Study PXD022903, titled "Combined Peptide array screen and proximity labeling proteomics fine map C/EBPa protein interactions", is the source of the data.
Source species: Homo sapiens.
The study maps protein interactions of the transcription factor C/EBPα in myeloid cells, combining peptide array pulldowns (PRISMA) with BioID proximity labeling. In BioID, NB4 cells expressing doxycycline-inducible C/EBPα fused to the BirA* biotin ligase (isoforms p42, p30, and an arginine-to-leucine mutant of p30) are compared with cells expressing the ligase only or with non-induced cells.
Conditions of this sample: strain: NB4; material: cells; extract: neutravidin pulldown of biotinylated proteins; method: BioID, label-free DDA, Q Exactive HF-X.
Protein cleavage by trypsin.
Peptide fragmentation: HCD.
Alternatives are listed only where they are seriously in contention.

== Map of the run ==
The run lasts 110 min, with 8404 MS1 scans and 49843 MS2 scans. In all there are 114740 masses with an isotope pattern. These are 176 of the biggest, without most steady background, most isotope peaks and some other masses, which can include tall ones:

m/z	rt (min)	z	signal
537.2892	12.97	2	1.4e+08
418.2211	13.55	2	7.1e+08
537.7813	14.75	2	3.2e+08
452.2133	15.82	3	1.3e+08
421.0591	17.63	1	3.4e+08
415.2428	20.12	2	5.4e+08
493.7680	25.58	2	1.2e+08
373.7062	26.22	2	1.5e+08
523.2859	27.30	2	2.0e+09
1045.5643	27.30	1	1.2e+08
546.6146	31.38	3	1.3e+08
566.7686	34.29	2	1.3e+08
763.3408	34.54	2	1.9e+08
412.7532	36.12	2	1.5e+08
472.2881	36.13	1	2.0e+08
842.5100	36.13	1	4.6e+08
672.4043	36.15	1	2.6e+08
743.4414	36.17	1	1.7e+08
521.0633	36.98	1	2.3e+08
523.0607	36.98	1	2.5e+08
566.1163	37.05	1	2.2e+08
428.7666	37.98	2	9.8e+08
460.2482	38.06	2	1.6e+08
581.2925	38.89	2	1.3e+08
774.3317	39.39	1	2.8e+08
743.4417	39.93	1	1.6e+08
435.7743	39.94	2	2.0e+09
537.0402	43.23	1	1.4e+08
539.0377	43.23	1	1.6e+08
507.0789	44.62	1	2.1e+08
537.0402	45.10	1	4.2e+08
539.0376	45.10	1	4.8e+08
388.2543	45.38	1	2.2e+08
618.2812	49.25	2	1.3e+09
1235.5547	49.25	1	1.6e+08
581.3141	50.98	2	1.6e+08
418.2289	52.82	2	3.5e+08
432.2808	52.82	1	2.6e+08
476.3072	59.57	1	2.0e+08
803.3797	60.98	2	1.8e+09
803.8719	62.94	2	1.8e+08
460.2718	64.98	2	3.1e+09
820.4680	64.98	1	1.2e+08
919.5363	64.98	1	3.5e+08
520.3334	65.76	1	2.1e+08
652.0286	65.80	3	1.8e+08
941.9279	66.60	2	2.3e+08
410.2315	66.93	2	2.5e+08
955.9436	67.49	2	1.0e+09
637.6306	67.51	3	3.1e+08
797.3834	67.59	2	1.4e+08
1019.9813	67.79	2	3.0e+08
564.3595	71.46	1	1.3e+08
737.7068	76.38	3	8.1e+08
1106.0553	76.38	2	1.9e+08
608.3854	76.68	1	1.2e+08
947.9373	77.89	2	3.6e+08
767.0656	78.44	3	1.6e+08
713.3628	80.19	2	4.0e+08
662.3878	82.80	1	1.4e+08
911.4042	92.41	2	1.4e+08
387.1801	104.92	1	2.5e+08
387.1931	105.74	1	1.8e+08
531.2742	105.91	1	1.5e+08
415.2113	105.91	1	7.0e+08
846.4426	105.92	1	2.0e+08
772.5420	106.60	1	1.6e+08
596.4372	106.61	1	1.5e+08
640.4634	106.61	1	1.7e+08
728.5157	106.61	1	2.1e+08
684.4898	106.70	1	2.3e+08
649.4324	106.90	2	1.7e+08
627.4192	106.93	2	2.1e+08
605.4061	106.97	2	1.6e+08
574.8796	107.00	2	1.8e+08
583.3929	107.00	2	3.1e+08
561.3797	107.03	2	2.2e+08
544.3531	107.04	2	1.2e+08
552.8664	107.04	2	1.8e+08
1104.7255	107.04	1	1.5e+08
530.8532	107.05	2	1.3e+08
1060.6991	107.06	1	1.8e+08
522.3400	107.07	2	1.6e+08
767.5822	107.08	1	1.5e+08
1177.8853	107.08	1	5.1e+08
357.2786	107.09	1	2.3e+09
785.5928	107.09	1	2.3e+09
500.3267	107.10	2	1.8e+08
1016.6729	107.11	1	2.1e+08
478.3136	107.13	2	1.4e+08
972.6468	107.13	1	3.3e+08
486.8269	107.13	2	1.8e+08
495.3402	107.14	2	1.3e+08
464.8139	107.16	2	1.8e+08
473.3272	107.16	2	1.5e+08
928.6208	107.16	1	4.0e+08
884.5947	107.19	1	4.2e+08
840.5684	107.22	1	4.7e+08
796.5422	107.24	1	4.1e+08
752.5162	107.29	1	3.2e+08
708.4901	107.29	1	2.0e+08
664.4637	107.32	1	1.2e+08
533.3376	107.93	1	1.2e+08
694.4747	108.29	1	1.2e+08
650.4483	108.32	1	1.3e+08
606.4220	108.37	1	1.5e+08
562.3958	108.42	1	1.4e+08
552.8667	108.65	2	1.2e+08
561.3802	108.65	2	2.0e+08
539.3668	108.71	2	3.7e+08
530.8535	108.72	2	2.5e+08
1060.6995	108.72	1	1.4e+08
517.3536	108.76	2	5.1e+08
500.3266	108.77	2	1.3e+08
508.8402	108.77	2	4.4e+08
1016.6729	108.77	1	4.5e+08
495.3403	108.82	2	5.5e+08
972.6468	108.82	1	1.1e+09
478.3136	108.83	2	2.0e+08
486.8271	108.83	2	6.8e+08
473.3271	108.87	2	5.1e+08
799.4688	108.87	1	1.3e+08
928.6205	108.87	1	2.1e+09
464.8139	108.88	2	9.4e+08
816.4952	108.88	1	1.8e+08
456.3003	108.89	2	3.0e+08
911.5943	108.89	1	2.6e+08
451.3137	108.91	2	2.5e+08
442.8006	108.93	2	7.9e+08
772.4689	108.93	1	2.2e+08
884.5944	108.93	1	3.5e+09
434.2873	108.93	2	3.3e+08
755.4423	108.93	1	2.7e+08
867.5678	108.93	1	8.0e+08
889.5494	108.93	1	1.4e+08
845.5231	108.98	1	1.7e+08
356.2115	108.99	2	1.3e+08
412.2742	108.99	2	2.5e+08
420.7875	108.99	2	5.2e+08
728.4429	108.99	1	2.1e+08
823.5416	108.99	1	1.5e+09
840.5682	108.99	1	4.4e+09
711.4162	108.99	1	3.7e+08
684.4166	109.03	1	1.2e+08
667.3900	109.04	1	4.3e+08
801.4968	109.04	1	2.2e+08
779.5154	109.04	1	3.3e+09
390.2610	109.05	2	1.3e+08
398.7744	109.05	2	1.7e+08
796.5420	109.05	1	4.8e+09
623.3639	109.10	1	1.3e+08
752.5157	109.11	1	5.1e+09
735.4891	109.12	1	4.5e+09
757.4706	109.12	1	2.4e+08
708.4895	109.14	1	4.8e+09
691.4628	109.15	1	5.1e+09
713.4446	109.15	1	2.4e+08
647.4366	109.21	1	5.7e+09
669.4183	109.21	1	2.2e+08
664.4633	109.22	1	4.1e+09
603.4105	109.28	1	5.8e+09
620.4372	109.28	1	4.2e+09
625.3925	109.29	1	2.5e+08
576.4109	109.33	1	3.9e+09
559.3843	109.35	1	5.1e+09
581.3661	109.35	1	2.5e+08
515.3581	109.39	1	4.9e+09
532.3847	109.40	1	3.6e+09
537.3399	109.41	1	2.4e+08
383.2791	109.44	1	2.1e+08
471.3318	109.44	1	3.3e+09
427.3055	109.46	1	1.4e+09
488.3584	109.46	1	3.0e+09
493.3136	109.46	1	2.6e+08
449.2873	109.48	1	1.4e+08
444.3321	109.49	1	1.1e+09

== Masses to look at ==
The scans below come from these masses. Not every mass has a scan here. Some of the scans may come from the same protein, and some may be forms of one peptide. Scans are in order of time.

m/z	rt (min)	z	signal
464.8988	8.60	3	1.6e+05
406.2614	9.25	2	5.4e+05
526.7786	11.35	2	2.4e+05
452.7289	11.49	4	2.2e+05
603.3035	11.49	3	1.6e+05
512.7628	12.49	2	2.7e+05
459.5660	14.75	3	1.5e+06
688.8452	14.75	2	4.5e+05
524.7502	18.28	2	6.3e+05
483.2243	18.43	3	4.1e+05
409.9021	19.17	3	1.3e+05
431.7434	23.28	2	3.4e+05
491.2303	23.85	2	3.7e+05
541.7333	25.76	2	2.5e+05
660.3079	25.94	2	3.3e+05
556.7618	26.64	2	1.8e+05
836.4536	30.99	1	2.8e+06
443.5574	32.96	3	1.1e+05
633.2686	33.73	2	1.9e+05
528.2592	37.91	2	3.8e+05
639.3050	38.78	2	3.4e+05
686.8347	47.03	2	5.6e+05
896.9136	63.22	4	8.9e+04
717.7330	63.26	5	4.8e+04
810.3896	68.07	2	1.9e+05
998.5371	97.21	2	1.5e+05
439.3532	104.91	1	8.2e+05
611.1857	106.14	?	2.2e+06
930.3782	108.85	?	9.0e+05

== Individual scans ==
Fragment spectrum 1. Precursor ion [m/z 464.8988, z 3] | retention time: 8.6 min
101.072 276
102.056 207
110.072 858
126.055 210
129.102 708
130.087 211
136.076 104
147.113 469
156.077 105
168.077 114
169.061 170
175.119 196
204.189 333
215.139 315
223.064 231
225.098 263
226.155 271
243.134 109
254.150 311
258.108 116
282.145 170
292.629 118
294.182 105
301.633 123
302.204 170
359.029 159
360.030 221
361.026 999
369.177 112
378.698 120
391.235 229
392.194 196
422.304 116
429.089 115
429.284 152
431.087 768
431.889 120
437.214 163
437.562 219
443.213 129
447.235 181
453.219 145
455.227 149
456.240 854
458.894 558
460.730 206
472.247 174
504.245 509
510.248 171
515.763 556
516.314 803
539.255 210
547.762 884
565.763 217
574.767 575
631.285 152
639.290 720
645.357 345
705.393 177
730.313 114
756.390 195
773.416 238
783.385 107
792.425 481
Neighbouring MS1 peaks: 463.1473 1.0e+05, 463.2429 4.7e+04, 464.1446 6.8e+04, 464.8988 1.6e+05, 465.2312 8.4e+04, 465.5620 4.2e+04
Labelled peaks: 147.113: y_1, 429.284: y_4, 516.314: y_5, 645.357: y_6, 773.416: y_7, 460.730: y_8²⁺, 504.245: y_9²⁺, 547.762: y_10²⁺, 129.102: y_1-H2O, 130.087: y_1-NH3, 756.390: y_7-NH3, 378.698: y_7-NH3²⁺, 472.247: y_9-CH4SO²⁺, 515.763: y_10-CH4SO²⁺, 168.077: b_2-H2O, 169.061: b_2-NH3, 282.145: b_3-NH3, 369.177: b_4-NH3, 455.227: b_5-H2O, 730.313: b_7-H2O, 101.072: a_1, 458.894: precursor-H2O³⁺, 102.056: immonium E
Best hit: QGISSM(ox)QESGPKK (prob. 99%)
Protein: Transcription initiation factor IIE subunit beta (GTF2E2, P29084)

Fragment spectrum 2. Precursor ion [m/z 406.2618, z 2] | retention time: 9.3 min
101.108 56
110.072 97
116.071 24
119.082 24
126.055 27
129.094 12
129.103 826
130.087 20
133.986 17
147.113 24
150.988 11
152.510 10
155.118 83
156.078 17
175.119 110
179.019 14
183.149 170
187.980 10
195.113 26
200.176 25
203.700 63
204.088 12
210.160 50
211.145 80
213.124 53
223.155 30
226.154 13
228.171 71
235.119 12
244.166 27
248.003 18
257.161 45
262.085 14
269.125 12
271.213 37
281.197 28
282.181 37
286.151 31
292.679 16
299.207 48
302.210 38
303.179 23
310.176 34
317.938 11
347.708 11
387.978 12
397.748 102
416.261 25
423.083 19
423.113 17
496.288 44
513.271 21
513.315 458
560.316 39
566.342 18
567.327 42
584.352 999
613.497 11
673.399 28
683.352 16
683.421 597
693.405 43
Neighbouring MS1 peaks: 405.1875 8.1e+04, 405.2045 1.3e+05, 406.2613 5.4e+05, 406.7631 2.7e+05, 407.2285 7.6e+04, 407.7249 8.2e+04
Labelled peaks: 175.119: y_1, 303.179: y_2, 416.261: y_3, 513.315: y_4, 257.161: y_4²⁺, 584.352: y_5, 292.679: y_5²⁺, 683.421: y_6, 228.171: b_2, 299.207: b_3, 286.151: y_2-NH3, 496.288: y_4-NH3, 567.327: y_5-NH3, 210.160: b_2-H2O, 211.145: b_2-NH3, 281.197: b_3-H2O, 282.181: b_3-NH3, 101.108: a_1, 200.176: a_2, 271.213: a_3, 397.748: precursor-NH3²⁺
Best hit: KVAPIQR (prob. 99%)
Protein: Transcription initiation factor IIE subunit beta (GTF2E2, P29084)

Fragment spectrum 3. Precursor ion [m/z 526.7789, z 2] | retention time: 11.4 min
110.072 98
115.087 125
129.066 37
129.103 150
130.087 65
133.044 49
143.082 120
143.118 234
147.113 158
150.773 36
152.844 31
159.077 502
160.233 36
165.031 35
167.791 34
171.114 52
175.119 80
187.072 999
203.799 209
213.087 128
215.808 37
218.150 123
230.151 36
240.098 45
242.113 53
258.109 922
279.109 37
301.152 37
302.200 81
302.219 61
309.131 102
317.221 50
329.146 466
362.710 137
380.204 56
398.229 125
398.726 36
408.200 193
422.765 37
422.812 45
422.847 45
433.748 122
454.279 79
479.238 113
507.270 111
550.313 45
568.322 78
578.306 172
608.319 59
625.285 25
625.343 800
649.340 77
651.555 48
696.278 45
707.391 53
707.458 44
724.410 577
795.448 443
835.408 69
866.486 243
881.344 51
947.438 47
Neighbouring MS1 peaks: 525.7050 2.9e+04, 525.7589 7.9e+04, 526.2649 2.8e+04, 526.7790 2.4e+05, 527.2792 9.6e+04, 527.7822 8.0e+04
Labelled peaks: 147.113: y_1, 218.150: y_2, 317.221: y_3, 454.279: y_4, 568.322: y_5, 625.343: y_6, 724.410: y_7, 362.710: y_7²⁺, 795.448: y_8, 398.229: y_8²⁺, 866.486: y_9, 433.748: y_9²⁺, 187.072: b_2, 258.109: b_3, 329.146: b_4, 835.408: b_9, 129.103: y_1-H2O, 130.087: y_1-NH3, 608.319: y_6-NH3, 707.391: y_7-NH3, 240.098: b_3-H2O, 159.077: a_2, 301.152: a_4, 115.087: internal AA-CO, 143.082: internal AA, 143.118: internal AV-CO, 171.114: internal AV, 309.131: internal GNH, 408.200: internal VGNH, 110.072: immonium H
Best hit: DAAAVGNHVAK (prob. 99%)
Protein: NEDD8-activating enzyme E1 regulatory subunit (NAE1, Q13564)

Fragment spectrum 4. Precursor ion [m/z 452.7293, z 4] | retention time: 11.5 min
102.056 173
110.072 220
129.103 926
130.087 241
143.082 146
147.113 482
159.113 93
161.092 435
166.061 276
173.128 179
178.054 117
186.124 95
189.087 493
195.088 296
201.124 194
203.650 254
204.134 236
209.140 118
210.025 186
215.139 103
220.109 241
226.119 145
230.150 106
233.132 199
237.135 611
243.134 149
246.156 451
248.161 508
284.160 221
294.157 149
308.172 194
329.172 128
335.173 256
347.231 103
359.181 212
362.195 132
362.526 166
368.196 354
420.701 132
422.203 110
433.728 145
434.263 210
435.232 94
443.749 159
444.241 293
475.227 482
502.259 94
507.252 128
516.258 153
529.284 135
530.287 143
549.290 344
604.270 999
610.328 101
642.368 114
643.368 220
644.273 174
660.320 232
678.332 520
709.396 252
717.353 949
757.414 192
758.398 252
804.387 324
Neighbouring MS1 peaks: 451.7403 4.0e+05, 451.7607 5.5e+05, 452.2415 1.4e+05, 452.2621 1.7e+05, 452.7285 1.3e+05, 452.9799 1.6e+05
Labelled peaks: 147.113: y_1, 248.161: y_2, 347.231: y_3, 434.263: y_4, 549.290: y_5, 678.332: y_6, 237.135: b_2, 308.172: b_3, 516.258: b_10²⁺, 129.103: y_1-H2O, 130.087: y_1-NH3, 230.150: y_2-H2O, 660.320: y_6-H2O, 507.252: b_10-H2O²⁺, 209.140: a_2, 102.056: immonium E, 110.072: immonium H
Best hit: VHAAADKHNSVEDSVTK (prob. 99%)
Protein: Cyclin-T1 (CCNT1, O60563)

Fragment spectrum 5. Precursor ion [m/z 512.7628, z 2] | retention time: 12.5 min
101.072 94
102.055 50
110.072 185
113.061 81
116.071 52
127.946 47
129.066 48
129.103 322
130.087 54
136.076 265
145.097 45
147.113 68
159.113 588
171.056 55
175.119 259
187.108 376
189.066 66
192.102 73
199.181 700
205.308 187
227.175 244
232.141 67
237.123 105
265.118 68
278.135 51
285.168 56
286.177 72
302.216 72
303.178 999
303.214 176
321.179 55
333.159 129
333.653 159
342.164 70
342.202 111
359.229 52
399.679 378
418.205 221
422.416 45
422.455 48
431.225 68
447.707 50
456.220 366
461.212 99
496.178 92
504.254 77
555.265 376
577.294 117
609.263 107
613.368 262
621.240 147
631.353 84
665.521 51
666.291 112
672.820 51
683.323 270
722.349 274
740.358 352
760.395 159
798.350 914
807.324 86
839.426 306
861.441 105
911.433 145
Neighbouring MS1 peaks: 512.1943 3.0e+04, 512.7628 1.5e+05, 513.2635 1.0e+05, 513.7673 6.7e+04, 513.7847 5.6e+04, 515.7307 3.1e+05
Labelled peaks: 175.119: y_1, 303.178: y_2, 418.205: y_3, 555.265: y_4, 278.135: y_4²⁺, 683.323: y_5, 342.164: y_5²⁺, 798.350: y_6, 399.679: y_6²⁺, 911.433: y_7, 456.220: y_7²⁺, 227.175: b_2, 342.202: b_3, 722.349: b_6, 285.168: y_2-H2O, 666.291: y_5-NH3, 333.159: y_5-H2O²⁺, 333.653: y_5-NH3²⁺, 447.707: y_7-NH3²⁺, 199.181: a_2, 504.254: precursor-NH3²⁺, 496.178: internal DQHD, 101.072: immonium Q, 110.072: immonium H
Best hit: LLDQHDQR (prob. 99%)
Protein: Transcription initiation factor IIE subunit beta (GTF2E2, P29084)

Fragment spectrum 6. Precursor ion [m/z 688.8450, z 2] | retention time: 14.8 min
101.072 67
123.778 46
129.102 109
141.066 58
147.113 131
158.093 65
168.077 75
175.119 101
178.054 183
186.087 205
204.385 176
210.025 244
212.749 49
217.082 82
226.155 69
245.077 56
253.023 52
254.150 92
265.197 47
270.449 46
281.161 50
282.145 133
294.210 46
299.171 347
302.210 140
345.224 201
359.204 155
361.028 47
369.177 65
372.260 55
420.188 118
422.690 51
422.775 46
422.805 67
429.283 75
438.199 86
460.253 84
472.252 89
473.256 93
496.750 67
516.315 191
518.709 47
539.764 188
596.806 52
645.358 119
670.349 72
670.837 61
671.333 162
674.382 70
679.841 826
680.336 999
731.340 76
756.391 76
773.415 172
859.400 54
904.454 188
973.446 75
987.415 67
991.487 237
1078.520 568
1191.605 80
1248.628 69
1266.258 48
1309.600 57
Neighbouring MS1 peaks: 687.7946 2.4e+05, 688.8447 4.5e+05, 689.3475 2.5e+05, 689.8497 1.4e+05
Compared with scan 1, this peptide measures about 16.00 Da lighter. Recurring here: scan 1's y_1, y_4, y_5, y_6 and y_7. Moved by the same mass, divided by the ion's charge: scan 1's y_10²⁺ to 539.764.
Labelled peaks: 147.113: y_1, 372.260: y_3, 429.283: y_4, 516.315: y_5, 645.358: y_6, 773.415: y_7, 904.454: y_8, 991.487: y_9, 1078.520: y_10, 539.764: y_10²⁺, 1191.605: y_11, 1248.628: y_12, 186.087: b_2, 299.171: b_3, 129.102: y_1-H2O, 756.391: y_7-NH3, 168.077: b_2-H2O, 281.161: b_3-H2O, 282.145: b_3-NH3, 369.177: b_4-NH3, 987.415: b_10-H2O, 101.072: a_1, 158.093: a_2, 679.841: precursor-H2O²⁺, 680.336: precursor-NH3²⁺, 217.082: internal ES, 226.155: internal PK
Best hit: QGISSMQESGPKK (prob. 99%)
Protein: Transcription initiation factor IIE subunit beta (GTF2E2, P29084)

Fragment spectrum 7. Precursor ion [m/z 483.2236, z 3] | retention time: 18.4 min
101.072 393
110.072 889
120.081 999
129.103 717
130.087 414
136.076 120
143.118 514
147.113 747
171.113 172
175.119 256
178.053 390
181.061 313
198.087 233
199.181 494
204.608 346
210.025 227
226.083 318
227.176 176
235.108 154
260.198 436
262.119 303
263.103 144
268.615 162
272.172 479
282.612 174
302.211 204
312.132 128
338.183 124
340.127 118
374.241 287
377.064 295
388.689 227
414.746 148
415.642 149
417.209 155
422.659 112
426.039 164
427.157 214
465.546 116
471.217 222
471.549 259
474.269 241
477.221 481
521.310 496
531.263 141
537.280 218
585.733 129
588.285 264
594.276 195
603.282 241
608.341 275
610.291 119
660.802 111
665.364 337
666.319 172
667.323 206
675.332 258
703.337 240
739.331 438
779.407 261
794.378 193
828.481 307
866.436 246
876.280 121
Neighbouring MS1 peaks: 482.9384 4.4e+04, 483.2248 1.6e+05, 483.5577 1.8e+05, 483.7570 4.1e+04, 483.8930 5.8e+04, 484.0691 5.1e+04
Labelled peaks: 147.113: y_1, 260.198: y_2, 374.241: y_3, 521.310: y_4, 608.341: y_5, 665.364: y_6, 779.407: y_7, 866.436: y_8, 603.282: y_11²⁺, 129.103: y_1-H2O, 130.087: y_1-NH3, 594.276: y_11-H2O²⁺, 226.083: b_2-NH3, 312.132: b_3-H2O, 427.157: b_4-H2O, 282.612: b_5-H2O²⁺, 585.733: b_11-H2O²⁺, 101.072: a_1, 477.221: precursor-H2O³⁺, 235.108: internal SF, 262.119: internal FN, 340.127: internal SDH, 110.072: immonium H, 120.081: immonium F
Best hit: QNSDHSNGSFNLK (prob. 99%)
Protein: Transcription initiation factor IIE subunit beta (GTF2E2, P29084)

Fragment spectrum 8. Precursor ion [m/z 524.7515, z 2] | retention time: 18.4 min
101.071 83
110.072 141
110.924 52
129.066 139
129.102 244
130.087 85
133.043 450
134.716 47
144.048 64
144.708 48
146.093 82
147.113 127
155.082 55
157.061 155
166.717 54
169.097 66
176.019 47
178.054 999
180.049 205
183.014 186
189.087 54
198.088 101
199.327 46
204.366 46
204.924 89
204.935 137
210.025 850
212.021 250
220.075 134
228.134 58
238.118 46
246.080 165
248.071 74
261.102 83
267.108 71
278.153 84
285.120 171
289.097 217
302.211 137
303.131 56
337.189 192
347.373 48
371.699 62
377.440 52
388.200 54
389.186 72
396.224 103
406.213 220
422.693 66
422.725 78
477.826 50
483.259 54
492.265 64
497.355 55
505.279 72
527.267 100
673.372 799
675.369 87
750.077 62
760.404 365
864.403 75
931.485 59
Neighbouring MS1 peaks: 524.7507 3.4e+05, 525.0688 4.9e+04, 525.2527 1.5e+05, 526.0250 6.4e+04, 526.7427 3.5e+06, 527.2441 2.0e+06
Labelled peaks: 147.113: y_1, 278.153: y_2, 406.213: y_3, 505.279: y_4, 673.372: y_6, 337.189: y_6²⁺, 760.404: y_7, 129.066: b_2, 289.097: b_3, 129.102: y_1-H2O, 130.087: y_1-NH3, 388.200: y_3-H2O, 389.186: y_3-NH3, 371.699: y_7-H2O²⁺, 101.071: a_2, 261.102: a_3, 396.224: internal PAVQ, 527.267: internal PAVQM, 133.043: immonium C(cam)
Best hit: AGC(cam)SPAVQMK (prob. 99%)
Protein: E3 SUMO-protein ligase PIAS1 (PIAS1, O75925)

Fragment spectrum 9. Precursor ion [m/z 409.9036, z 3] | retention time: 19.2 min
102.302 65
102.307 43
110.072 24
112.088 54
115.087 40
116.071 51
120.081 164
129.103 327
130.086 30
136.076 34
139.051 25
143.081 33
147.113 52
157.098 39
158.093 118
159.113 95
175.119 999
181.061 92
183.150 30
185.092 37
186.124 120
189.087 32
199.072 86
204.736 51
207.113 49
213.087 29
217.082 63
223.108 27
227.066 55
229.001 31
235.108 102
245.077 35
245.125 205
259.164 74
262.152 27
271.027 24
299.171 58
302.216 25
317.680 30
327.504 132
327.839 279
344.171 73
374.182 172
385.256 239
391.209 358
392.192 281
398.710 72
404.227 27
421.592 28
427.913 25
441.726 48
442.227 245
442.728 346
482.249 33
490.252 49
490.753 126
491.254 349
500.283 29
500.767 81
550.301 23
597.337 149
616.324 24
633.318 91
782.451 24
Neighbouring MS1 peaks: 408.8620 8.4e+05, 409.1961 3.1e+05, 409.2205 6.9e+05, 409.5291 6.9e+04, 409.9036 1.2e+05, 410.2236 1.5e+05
Labelled peaks: 175.119: y_1, 385.256: y_3, 500.283: y_4, 597.337: y_5, 299.171: y_5²⁺, 782.451: y_7, 500.767: y_9²⁺, 550.301: y_10²⁺, 158.093: y_1-NH3, 404.227: precursor-NH3³⁺, 112.088: immonium R-NH3
Best hit: KVSMGKPDPLR (prob. 90%)
Protein: Ribonuclease H2 subunit C (RNASEH2C, Q8TDP1)

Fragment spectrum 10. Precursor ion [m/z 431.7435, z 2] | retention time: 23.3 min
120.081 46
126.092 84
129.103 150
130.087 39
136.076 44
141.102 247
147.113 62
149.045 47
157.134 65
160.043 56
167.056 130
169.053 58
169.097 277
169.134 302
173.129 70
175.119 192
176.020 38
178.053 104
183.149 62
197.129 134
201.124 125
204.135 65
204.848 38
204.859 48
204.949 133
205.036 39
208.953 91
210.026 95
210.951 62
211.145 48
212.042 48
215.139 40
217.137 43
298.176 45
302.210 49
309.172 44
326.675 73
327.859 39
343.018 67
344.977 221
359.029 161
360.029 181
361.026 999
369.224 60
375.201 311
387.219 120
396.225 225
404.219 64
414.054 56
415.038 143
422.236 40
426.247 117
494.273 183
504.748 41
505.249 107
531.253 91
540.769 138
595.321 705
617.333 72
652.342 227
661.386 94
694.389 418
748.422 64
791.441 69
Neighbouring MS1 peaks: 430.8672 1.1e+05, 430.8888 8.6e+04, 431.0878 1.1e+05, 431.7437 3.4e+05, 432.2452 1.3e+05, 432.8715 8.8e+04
Labelled peaks: 175.119: y_1, 494.273: y_4, 595.321: y_5, 694.389: y_6, 791.441: y_7, 396.225: y_7²⁺, 169.097: b_2, 387.219: y_7-H2O²⁺, 141.102: a_2, 298.176: internal PVT, 617.333: internal PVTGYV, 136.076: immonium Y
Best hit: APVTGYVR (prob. 99%)
Protein: SWI/SNF-related matrix-associated actin-dependent regulator of chromatin subfamily E member 1-related (HMG20B, Q9P0W2)

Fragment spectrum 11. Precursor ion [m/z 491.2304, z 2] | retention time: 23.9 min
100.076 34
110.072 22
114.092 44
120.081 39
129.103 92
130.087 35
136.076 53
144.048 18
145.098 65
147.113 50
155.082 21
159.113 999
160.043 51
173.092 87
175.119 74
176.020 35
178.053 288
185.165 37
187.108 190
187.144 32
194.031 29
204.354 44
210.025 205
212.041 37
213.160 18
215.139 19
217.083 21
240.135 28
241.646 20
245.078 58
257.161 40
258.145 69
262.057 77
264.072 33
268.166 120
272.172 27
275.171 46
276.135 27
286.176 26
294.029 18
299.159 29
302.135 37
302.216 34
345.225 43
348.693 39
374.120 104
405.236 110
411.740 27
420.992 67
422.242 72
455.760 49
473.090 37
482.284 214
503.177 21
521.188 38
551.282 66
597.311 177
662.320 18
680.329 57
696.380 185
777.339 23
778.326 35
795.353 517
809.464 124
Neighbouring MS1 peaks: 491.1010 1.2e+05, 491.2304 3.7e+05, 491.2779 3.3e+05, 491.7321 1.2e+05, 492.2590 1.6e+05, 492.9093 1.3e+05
Labelled peaks: 147.113: y_1, 275.171: y_2, 422.242: y_3, 551.282: y_4, 680.329: y_5, 795.353: y_6, 187.108: b_2, 302.135: b_3, 129.103: y_1-H2O, 130.087: y_1-NH3, 257.161: y_2-H2O, 258.145: y_2-NH3, 662.320: y_5-H2O, 777.339: y_6-H2O, 778.326: y_6-NH3, 159.113: a_2, 217.083: internal DE-CO, 245.078: internal DE, 276.135: internal FQ, 374.120: internal DEE, 521.188: internal DEEF, 120.081: immonium F
Best hit: SVDEEFQK (prob. 99%)
Protein: Transcription initiation factor IIE subunit beta (GTF2E2, P29084)

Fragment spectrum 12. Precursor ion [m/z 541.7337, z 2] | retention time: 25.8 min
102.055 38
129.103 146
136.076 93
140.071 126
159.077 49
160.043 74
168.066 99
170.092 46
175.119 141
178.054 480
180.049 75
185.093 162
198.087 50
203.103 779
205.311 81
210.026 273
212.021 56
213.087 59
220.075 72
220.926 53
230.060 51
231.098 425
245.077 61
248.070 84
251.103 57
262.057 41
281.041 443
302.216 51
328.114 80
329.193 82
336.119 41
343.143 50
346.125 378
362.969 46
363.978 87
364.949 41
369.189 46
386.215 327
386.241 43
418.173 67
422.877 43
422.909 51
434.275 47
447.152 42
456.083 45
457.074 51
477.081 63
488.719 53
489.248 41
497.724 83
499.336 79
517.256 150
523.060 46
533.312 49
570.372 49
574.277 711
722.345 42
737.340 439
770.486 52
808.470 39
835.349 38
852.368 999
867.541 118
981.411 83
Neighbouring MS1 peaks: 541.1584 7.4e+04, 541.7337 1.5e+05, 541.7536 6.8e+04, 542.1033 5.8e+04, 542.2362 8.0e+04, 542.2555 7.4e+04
Labelled peaks: 175.119: y_1, 329.193: y_3, 386.215: y_4, 517.256: y_5, 574.277: y_6, 737.340: y_7, 852.368: y_8, 981.411: y_9, 231.098: b_2, 346.125: b_3, 369.189: y_4-NH3, 835.349: y_8-NH3, 418.173: y_8-NH3²⁺, 213.087: b_2-H2O, 328.114: b_3-H2O, 203.103: a_2, 245.077: internal ED, 336.119: internal DYG, 343.143: internal GMGP, 102.055: immonium E, 136.076: immonium Y
Best hit: TEDYGMGPGR (prob. 99%)
Protein: Mediator of RNA polymerase II transcription subunit 12 (MED12, Q93074)

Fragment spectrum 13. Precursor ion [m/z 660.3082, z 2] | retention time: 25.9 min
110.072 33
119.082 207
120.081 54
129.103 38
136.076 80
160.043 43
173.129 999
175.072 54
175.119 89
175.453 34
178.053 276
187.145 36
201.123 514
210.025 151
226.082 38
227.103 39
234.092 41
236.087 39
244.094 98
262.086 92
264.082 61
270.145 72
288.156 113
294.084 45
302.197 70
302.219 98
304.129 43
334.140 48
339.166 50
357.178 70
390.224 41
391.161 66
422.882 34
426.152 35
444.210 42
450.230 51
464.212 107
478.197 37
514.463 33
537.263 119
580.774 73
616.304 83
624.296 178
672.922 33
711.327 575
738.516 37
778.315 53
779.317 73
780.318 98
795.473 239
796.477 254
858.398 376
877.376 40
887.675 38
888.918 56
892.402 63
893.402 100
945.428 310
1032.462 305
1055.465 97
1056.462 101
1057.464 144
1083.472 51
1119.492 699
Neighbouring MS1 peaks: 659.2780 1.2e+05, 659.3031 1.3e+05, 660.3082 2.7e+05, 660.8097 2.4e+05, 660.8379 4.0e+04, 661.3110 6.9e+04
Labelled peaks: 175.119: y_1, 450.230: y_4, 537.263: y_5, 624.296: y_6, 711.327: y_7, 858.398: y_8, 945.428: y_9, 1032.462: y_10, 1119.492: y_11, 201.123: b_2, 288.156: b_3, 464.212: y_9-H2O²⁺, 270.145: b_3-H2O, 357.178: b_4-H2O, 444.210: b_5-H2O, 173.129: a_2, 175.072: internal SS, 120.081: immonium F
Best hit: SLSSSFSSSSSTR (prob. 99%)
Protein: Cyclin-T1 (CCNT1, O60563)

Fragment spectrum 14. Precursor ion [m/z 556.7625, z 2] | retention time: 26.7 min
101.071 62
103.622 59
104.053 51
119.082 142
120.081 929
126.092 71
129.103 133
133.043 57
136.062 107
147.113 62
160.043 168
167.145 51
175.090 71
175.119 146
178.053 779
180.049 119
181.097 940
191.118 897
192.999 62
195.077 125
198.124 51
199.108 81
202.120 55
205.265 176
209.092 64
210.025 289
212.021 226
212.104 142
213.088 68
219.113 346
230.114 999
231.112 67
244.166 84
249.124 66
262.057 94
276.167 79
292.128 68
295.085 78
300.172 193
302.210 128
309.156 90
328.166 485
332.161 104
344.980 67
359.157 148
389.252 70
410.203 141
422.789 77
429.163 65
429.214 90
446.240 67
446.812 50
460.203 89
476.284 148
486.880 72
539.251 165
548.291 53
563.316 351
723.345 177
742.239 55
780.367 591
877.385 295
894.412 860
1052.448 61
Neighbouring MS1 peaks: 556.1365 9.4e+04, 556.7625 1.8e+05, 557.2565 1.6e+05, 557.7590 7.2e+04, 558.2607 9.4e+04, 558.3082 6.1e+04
Labelled peaks: 175.119: y_1, 276.167: y_2, 389.252: y_3, 476.284: y_4, 563.316: y_5, 723.345: y_6, 780.367: y_7, 894.412: y_8, 219.113: b_2, 877.385: y_8-NH3, 191.118: a_2, 120.081: immonium F, 133.043: immonium C(cam)
Best hit: AFNGC(cam)SSLTR (prob. 99%)
Protein: Zinc finger protein 680 (ZNF680, Q8NEM1)

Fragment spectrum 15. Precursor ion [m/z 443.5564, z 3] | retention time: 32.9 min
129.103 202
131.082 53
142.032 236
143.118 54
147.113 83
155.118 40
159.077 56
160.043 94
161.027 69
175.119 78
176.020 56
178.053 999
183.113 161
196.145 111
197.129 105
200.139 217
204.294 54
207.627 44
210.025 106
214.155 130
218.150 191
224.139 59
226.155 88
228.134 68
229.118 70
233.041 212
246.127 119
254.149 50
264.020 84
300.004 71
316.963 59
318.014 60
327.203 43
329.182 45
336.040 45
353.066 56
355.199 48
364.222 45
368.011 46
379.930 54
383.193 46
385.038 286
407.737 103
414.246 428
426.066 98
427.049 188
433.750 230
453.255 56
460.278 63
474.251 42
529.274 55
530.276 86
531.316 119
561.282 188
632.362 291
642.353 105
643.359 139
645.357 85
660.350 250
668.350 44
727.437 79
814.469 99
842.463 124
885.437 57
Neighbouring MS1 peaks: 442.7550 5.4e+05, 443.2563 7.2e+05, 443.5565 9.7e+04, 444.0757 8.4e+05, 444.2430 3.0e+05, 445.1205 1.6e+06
Labelled peaks: 175.119: y_1, 885.437: y_8, 246.127: a_2
Best hit: C(cam)LAVGMSHNAIR (prob. 60%)
Protein: Peroxisome proliferator-activated receptor gamma (PPARG, P37231), if the peptide is right

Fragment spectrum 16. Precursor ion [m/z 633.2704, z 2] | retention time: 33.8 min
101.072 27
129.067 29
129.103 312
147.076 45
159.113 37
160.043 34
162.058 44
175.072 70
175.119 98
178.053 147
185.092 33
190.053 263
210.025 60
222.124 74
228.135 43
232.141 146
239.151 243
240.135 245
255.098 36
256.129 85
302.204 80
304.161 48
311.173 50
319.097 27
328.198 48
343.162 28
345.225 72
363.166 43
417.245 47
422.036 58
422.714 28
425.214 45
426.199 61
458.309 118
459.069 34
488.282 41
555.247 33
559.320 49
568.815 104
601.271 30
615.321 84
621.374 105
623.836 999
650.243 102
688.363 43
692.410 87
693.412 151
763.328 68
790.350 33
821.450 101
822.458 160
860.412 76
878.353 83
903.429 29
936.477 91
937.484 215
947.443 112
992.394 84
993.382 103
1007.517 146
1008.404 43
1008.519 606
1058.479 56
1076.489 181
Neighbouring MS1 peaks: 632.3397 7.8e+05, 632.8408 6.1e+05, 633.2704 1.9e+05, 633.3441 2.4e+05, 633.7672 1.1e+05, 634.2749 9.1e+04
Labelled peaks: 175.119: y_1, 304.161: y_2, 417.245: y_3, 488.282: y_4, 559.320: y_5, 688.363: y_6, 860.412: y_8, 947.443: y_9, 1076.489: y_10, 190.053: b_1, 319.097: b_2, 1058.479: y_10-H2O, 255.098: b_2-CH4SO, 162.058: a_1, 601.271: precursor-CH4SO²⁺
Best hit: (ac)-M(ox)ESGDEAAIER (prob. 99%)
Protein: Ribonuclease H2 subunit C (RNASEH2C, Q8TDP1)

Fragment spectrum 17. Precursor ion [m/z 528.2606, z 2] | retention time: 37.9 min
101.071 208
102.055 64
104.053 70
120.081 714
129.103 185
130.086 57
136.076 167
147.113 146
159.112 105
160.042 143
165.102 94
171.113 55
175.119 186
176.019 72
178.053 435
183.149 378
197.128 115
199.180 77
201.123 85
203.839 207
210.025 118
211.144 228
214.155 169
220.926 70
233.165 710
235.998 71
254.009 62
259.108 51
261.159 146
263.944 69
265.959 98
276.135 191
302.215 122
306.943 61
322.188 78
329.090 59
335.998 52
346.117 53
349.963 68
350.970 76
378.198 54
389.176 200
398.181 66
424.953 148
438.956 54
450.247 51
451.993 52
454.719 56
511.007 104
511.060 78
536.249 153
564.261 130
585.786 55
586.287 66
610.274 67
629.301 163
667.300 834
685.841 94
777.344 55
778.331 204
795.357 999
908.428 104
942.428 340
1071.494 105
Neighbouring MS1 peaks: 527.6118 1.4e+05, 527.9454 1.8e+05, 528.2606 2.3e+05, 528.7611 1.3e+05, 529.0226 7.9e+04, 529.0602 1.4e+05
Labelled peaks: 175.119: y_1, 322.188: y_2, 450.247: y_3, 610.274: y_4, 667.300: y_5, 795.357: y_6, 398.181: y_6²⁺, 942.428: y_7, 261.159: b_2, 778.331: y_6-NH3, 233.165: a_2, 276.135: internal FQ, 346.117: internal QGC(cam), 101.071: immonium Q, 120.081: immonium F
Best hit: IFQGC(cam)QFR (prob. 99%)
Protein: Peroxisome proliferator-activated receptor gamma (PPARG, P37231)

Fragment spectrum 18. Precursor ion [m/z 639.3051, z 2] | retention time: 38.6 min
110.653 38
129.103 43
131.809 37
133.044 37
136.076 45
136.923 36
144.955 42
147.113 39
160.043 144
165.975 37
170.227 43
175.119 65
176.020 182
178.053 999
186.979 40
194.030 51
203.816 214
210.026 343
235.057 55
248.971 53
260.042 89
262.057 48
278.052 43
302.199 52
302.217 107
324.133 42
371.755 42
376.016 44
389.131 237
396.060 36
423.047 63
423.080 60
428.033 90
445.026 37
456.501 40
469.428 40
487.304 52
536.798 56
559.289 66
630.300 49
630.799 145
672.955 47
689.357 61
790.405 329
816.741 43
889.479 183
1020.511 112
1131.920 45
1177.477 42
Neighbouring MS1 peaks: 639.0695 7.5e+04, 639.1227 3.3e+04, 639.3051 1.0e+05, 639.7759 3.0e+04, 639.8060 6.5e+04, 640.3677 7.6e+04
Labelled peaks: 175.119: y_1, 487.304: y_4, 689.357: y_6, 790.405: y_7, 889.479: y_8, 1020.511: y_9, 559.289: y_10²⁺, 389.131: b_3, 133.044: a_1, 630.300: precursor-H2O²⁺
Best hit: C(cam)PMVTSDIAQR (prob. 99%)
Protein: Zinc finger protein 644 (ZNF644, Q9H582)

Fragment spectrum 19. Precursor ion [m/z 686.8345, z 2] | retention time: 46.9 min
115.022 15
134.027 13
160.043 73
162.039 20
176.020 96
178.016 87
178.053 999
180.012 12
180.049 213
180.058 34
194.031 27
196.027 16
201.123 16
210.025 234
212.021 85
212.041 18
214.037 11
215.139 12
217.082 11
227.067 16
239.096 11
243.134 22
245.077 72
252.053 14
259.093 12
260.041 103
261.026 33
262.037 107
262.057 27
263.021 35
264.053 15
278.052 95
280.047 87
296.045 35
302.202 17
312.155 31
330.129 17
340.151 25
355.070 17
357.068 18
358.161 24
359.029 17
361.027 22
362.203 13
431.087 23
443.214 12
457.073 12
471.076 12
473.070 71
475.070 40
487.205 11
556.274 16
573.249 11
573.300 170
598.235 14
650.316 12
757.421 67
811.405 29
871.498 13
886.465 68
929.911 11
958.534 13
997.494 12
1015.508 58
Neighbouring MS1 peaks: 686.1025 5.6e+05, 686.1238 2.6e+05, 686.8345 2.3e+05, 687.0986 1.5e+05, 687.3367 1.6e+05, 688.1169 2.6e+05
Labelled peaks: 362.203: y_3, 573.300: y_5, 757.421: y_7, 886.465: y_8, 1015.508: y_9, 245.077: b_2, 358.161: b_3, 487.205: b_4, 556.274: y_5-NH3, 997.494: y_9-H2O, 227.067: b_2-H2O, 340.151: b_3-H2O, 598.235: b_5-H2O, 217.082: a_2
Best hit: EDIEEALPNSQK (prob. 99%)
Protein: Transcription initiation factor IIE subunit beta (GTF2E2, P29084)

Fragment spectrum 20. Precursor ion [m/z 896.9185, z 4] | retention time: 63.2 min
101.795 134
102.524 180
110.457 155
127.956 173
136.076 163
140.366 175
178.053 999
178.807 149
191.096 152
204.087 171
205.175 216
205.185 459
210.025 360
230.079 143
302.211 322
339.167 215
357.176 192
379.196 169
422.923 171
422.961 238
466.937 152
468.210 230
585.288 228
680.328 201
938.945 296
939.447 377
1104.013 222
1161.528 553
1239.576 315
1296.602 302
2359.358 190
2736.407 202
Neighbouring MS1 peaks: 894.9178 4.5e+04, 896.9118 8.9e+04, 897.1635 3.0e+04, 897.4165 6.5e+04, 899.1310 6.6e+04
Labelled peaks: 680.328: y_12²⁺, 938.945: y_17²⁺, 1104.013: y_20²⁺, 1161.528: y_21²⁺, 1239.576: y_23²⁺, 1296.602: y_24²⁺, 357.176: b_3, 585.288: b_5, 339.167: b_3-H2O, 468.210: b_4-H2O, 136.076: immonium Y, 939.447: y_17²⁺ 13C
Best hit: EVQEVSASYNGVDGC(cam)LSSTLEHQVASHHQSSNK (prob. 90%)
Protein: E3 SUMO-protein ligase PIAS1 (PIAS1, O75925)

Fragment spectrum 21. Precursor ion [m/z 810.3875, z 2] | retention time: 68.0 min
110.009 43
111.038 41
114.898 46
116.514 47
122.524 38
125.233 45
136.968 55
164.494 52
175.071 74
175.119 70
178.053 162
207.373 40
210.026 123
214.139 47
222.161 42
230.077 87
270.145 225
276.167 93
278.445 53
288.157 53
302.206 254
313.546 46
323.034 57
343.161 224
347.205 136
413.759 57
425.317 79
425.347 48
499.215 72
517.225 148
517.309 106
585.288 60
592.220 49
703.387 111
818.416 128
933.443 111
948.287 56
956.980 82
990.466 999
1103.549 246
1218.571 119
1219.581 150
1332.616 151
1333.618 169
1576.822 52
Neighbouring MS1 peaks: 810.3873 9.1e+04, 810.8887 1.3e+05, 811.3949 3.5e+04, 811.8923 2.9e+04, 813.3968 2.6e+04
Labelled peaks: nothing assigned
Best hit: unassigned

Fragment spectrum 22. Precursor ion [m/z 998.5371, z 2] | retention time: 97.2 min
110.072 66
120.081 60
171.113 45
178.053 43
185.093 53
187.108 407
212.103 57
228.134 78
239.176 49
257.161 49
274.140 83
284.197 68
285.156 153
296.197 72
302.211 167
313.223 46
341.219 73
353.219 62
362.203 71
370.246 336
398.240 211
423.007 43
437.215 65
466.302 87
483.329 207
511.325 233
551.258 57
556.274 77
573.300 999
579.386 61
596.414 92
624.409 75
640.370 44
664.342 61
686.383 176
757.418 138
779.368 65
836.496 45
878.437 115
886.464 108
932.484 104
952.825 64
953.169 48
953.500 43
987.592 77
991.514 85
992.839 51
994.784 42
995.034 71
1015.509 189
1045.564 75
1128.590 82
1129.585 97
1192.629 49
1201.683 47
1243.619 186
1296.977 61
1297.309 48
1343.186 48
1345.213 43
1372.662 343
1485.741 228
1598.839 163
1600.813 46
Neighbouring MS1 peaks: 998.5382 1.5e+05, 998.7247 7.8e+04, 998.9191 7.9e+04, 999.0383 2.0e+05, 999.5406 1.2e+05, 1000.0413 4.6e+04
Compared with scan 19, this peptide measures about 623.41 Da heavier. Shared peaks include that scan's y_3, y_5, y_7, y_8 and y_9.
Labelled peaks: 362.203: y_3, 573.300: y_5, 686.383: y_6, 757.418: y_7, 886.464: y_8, 1015.509: y_9, 1128.590: y_10, 1243.619: y_11, 1372.662: y_12, 1485.741: y_13, 1598.839: y_14, 171.113: b_2, 228.134: b_3, 285.156: b_4, 398.240: b_5, 511.325: b_6, 624.409: b_7, 257.161: y_2-H2O, 556.274: y_5-NH3, 370.246: a_5, 483.329: a_6, 596.414: a_7, 212.103: internal PN, 284.197: internal GIL, 341.219: internal LGGI, 1129.585: y_10 13C
Best hit: GLGGILLEDIEEALPNSQK (prob. 99%)
Protein: Transcription initiation factor IIE subunit beta (GTF2E2, P29084)

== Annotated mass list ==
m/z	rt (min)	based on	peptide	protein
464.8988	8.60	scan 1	QGISSM(ox)QESGPKK	GTF2E2
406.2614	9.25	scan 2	KVAPIQR	GTF2E2
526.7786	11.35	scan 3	DAAAVGNHVAK	NAE1
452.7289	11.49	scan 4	VHAAADKHNSVEDSVTK	CCNT1
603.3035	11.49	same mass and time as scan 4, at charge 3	VHAAADKHNSVEDSVTK	CCNT1
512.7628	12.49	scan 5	LLDQHDQR	GTF2E2
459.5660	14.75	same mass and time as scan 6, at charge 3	QGISSMQESGPKK	GTF2E2
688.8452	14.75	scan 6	QGISSMQESGPKK	GTF2E2
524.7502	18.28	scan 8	AGC(cam)SPAVQMK	PIAS1
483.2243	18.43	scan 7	QNSDHSNGSFNLK	GTF2E2
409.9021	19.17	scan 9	KVSMGKPDPLR	RNASEH2C
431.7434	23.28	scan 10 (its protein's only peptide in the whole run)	APVTGYVR	HMG20B (rests on one peptide)
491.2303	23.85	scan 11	SVDEEFQK	GTF2E2
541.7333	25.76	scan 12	TEDYGMGPGR	MED12
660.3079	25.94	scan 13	SLSSSFSSSSSTR	CCNT1
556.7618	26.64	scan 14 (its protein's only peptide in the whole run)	AFNGC(cam)SSLTR	ZNF680 (rests on one peptide)
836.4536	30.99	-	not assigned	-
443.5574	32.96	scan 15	C(cam)LAVGMSHNAIR (uncertain)	PPARG, if the peptide is right
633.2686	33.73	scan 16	(ac)-M(ox)ESGDEAAIER	RNASEH2C
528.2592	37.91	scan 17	IFQGC(cam)QFR	PPARG
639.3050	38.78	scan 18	C(cam)PMVTSDIAQR	ZNF644
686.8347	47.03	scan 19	EDIEEALPNSQK	GTF2E2
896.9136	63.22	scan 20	EVQEVSASYNGVDGC(cam)LSSTLEHQVASHHQSSNK	PIAS1
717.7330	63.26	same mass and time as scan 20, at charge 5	EVQEVSASYNGVDGC(cam)LSSTLEHQVASHHQSSNK	PIAS1
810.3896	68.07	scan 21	not assigned	-
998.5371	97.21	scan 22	GLGGILLEDIEEALPNSQK	GTF2E2
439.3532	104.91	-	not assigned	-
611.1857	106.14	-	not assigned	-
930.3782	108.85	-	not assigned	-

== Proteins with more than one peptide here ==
- Scans 1, 2, 5, 6, 7, 11, 19 and 22: 7 peptides of Transcription initiation factor IIE subunit beta (GTF2E2, P29084). These scans cover residues 53-65, 154-180, 211-218 and 240-258 of its 291 residues.
- Scans 4 and 13: 2 peptides of Cyclin-T1 (CCNT1, O60563). These scans cover residues 486-502 and 560-572 of its 726 residues.
- Scans 8 and 20: 2 peptides of E3 SUMO-protein ligase PIAS1 (PIAS1, O75925). These scans cover residues 47-56 and 421-453 of its 651 residues.
- Scans 9 and 16: 2 peptides of Ribonuclease H2 subunit C (RNASEH2C, Q8TDP1). These scans cover residues 1-11 and 90-100 of its 164 residues.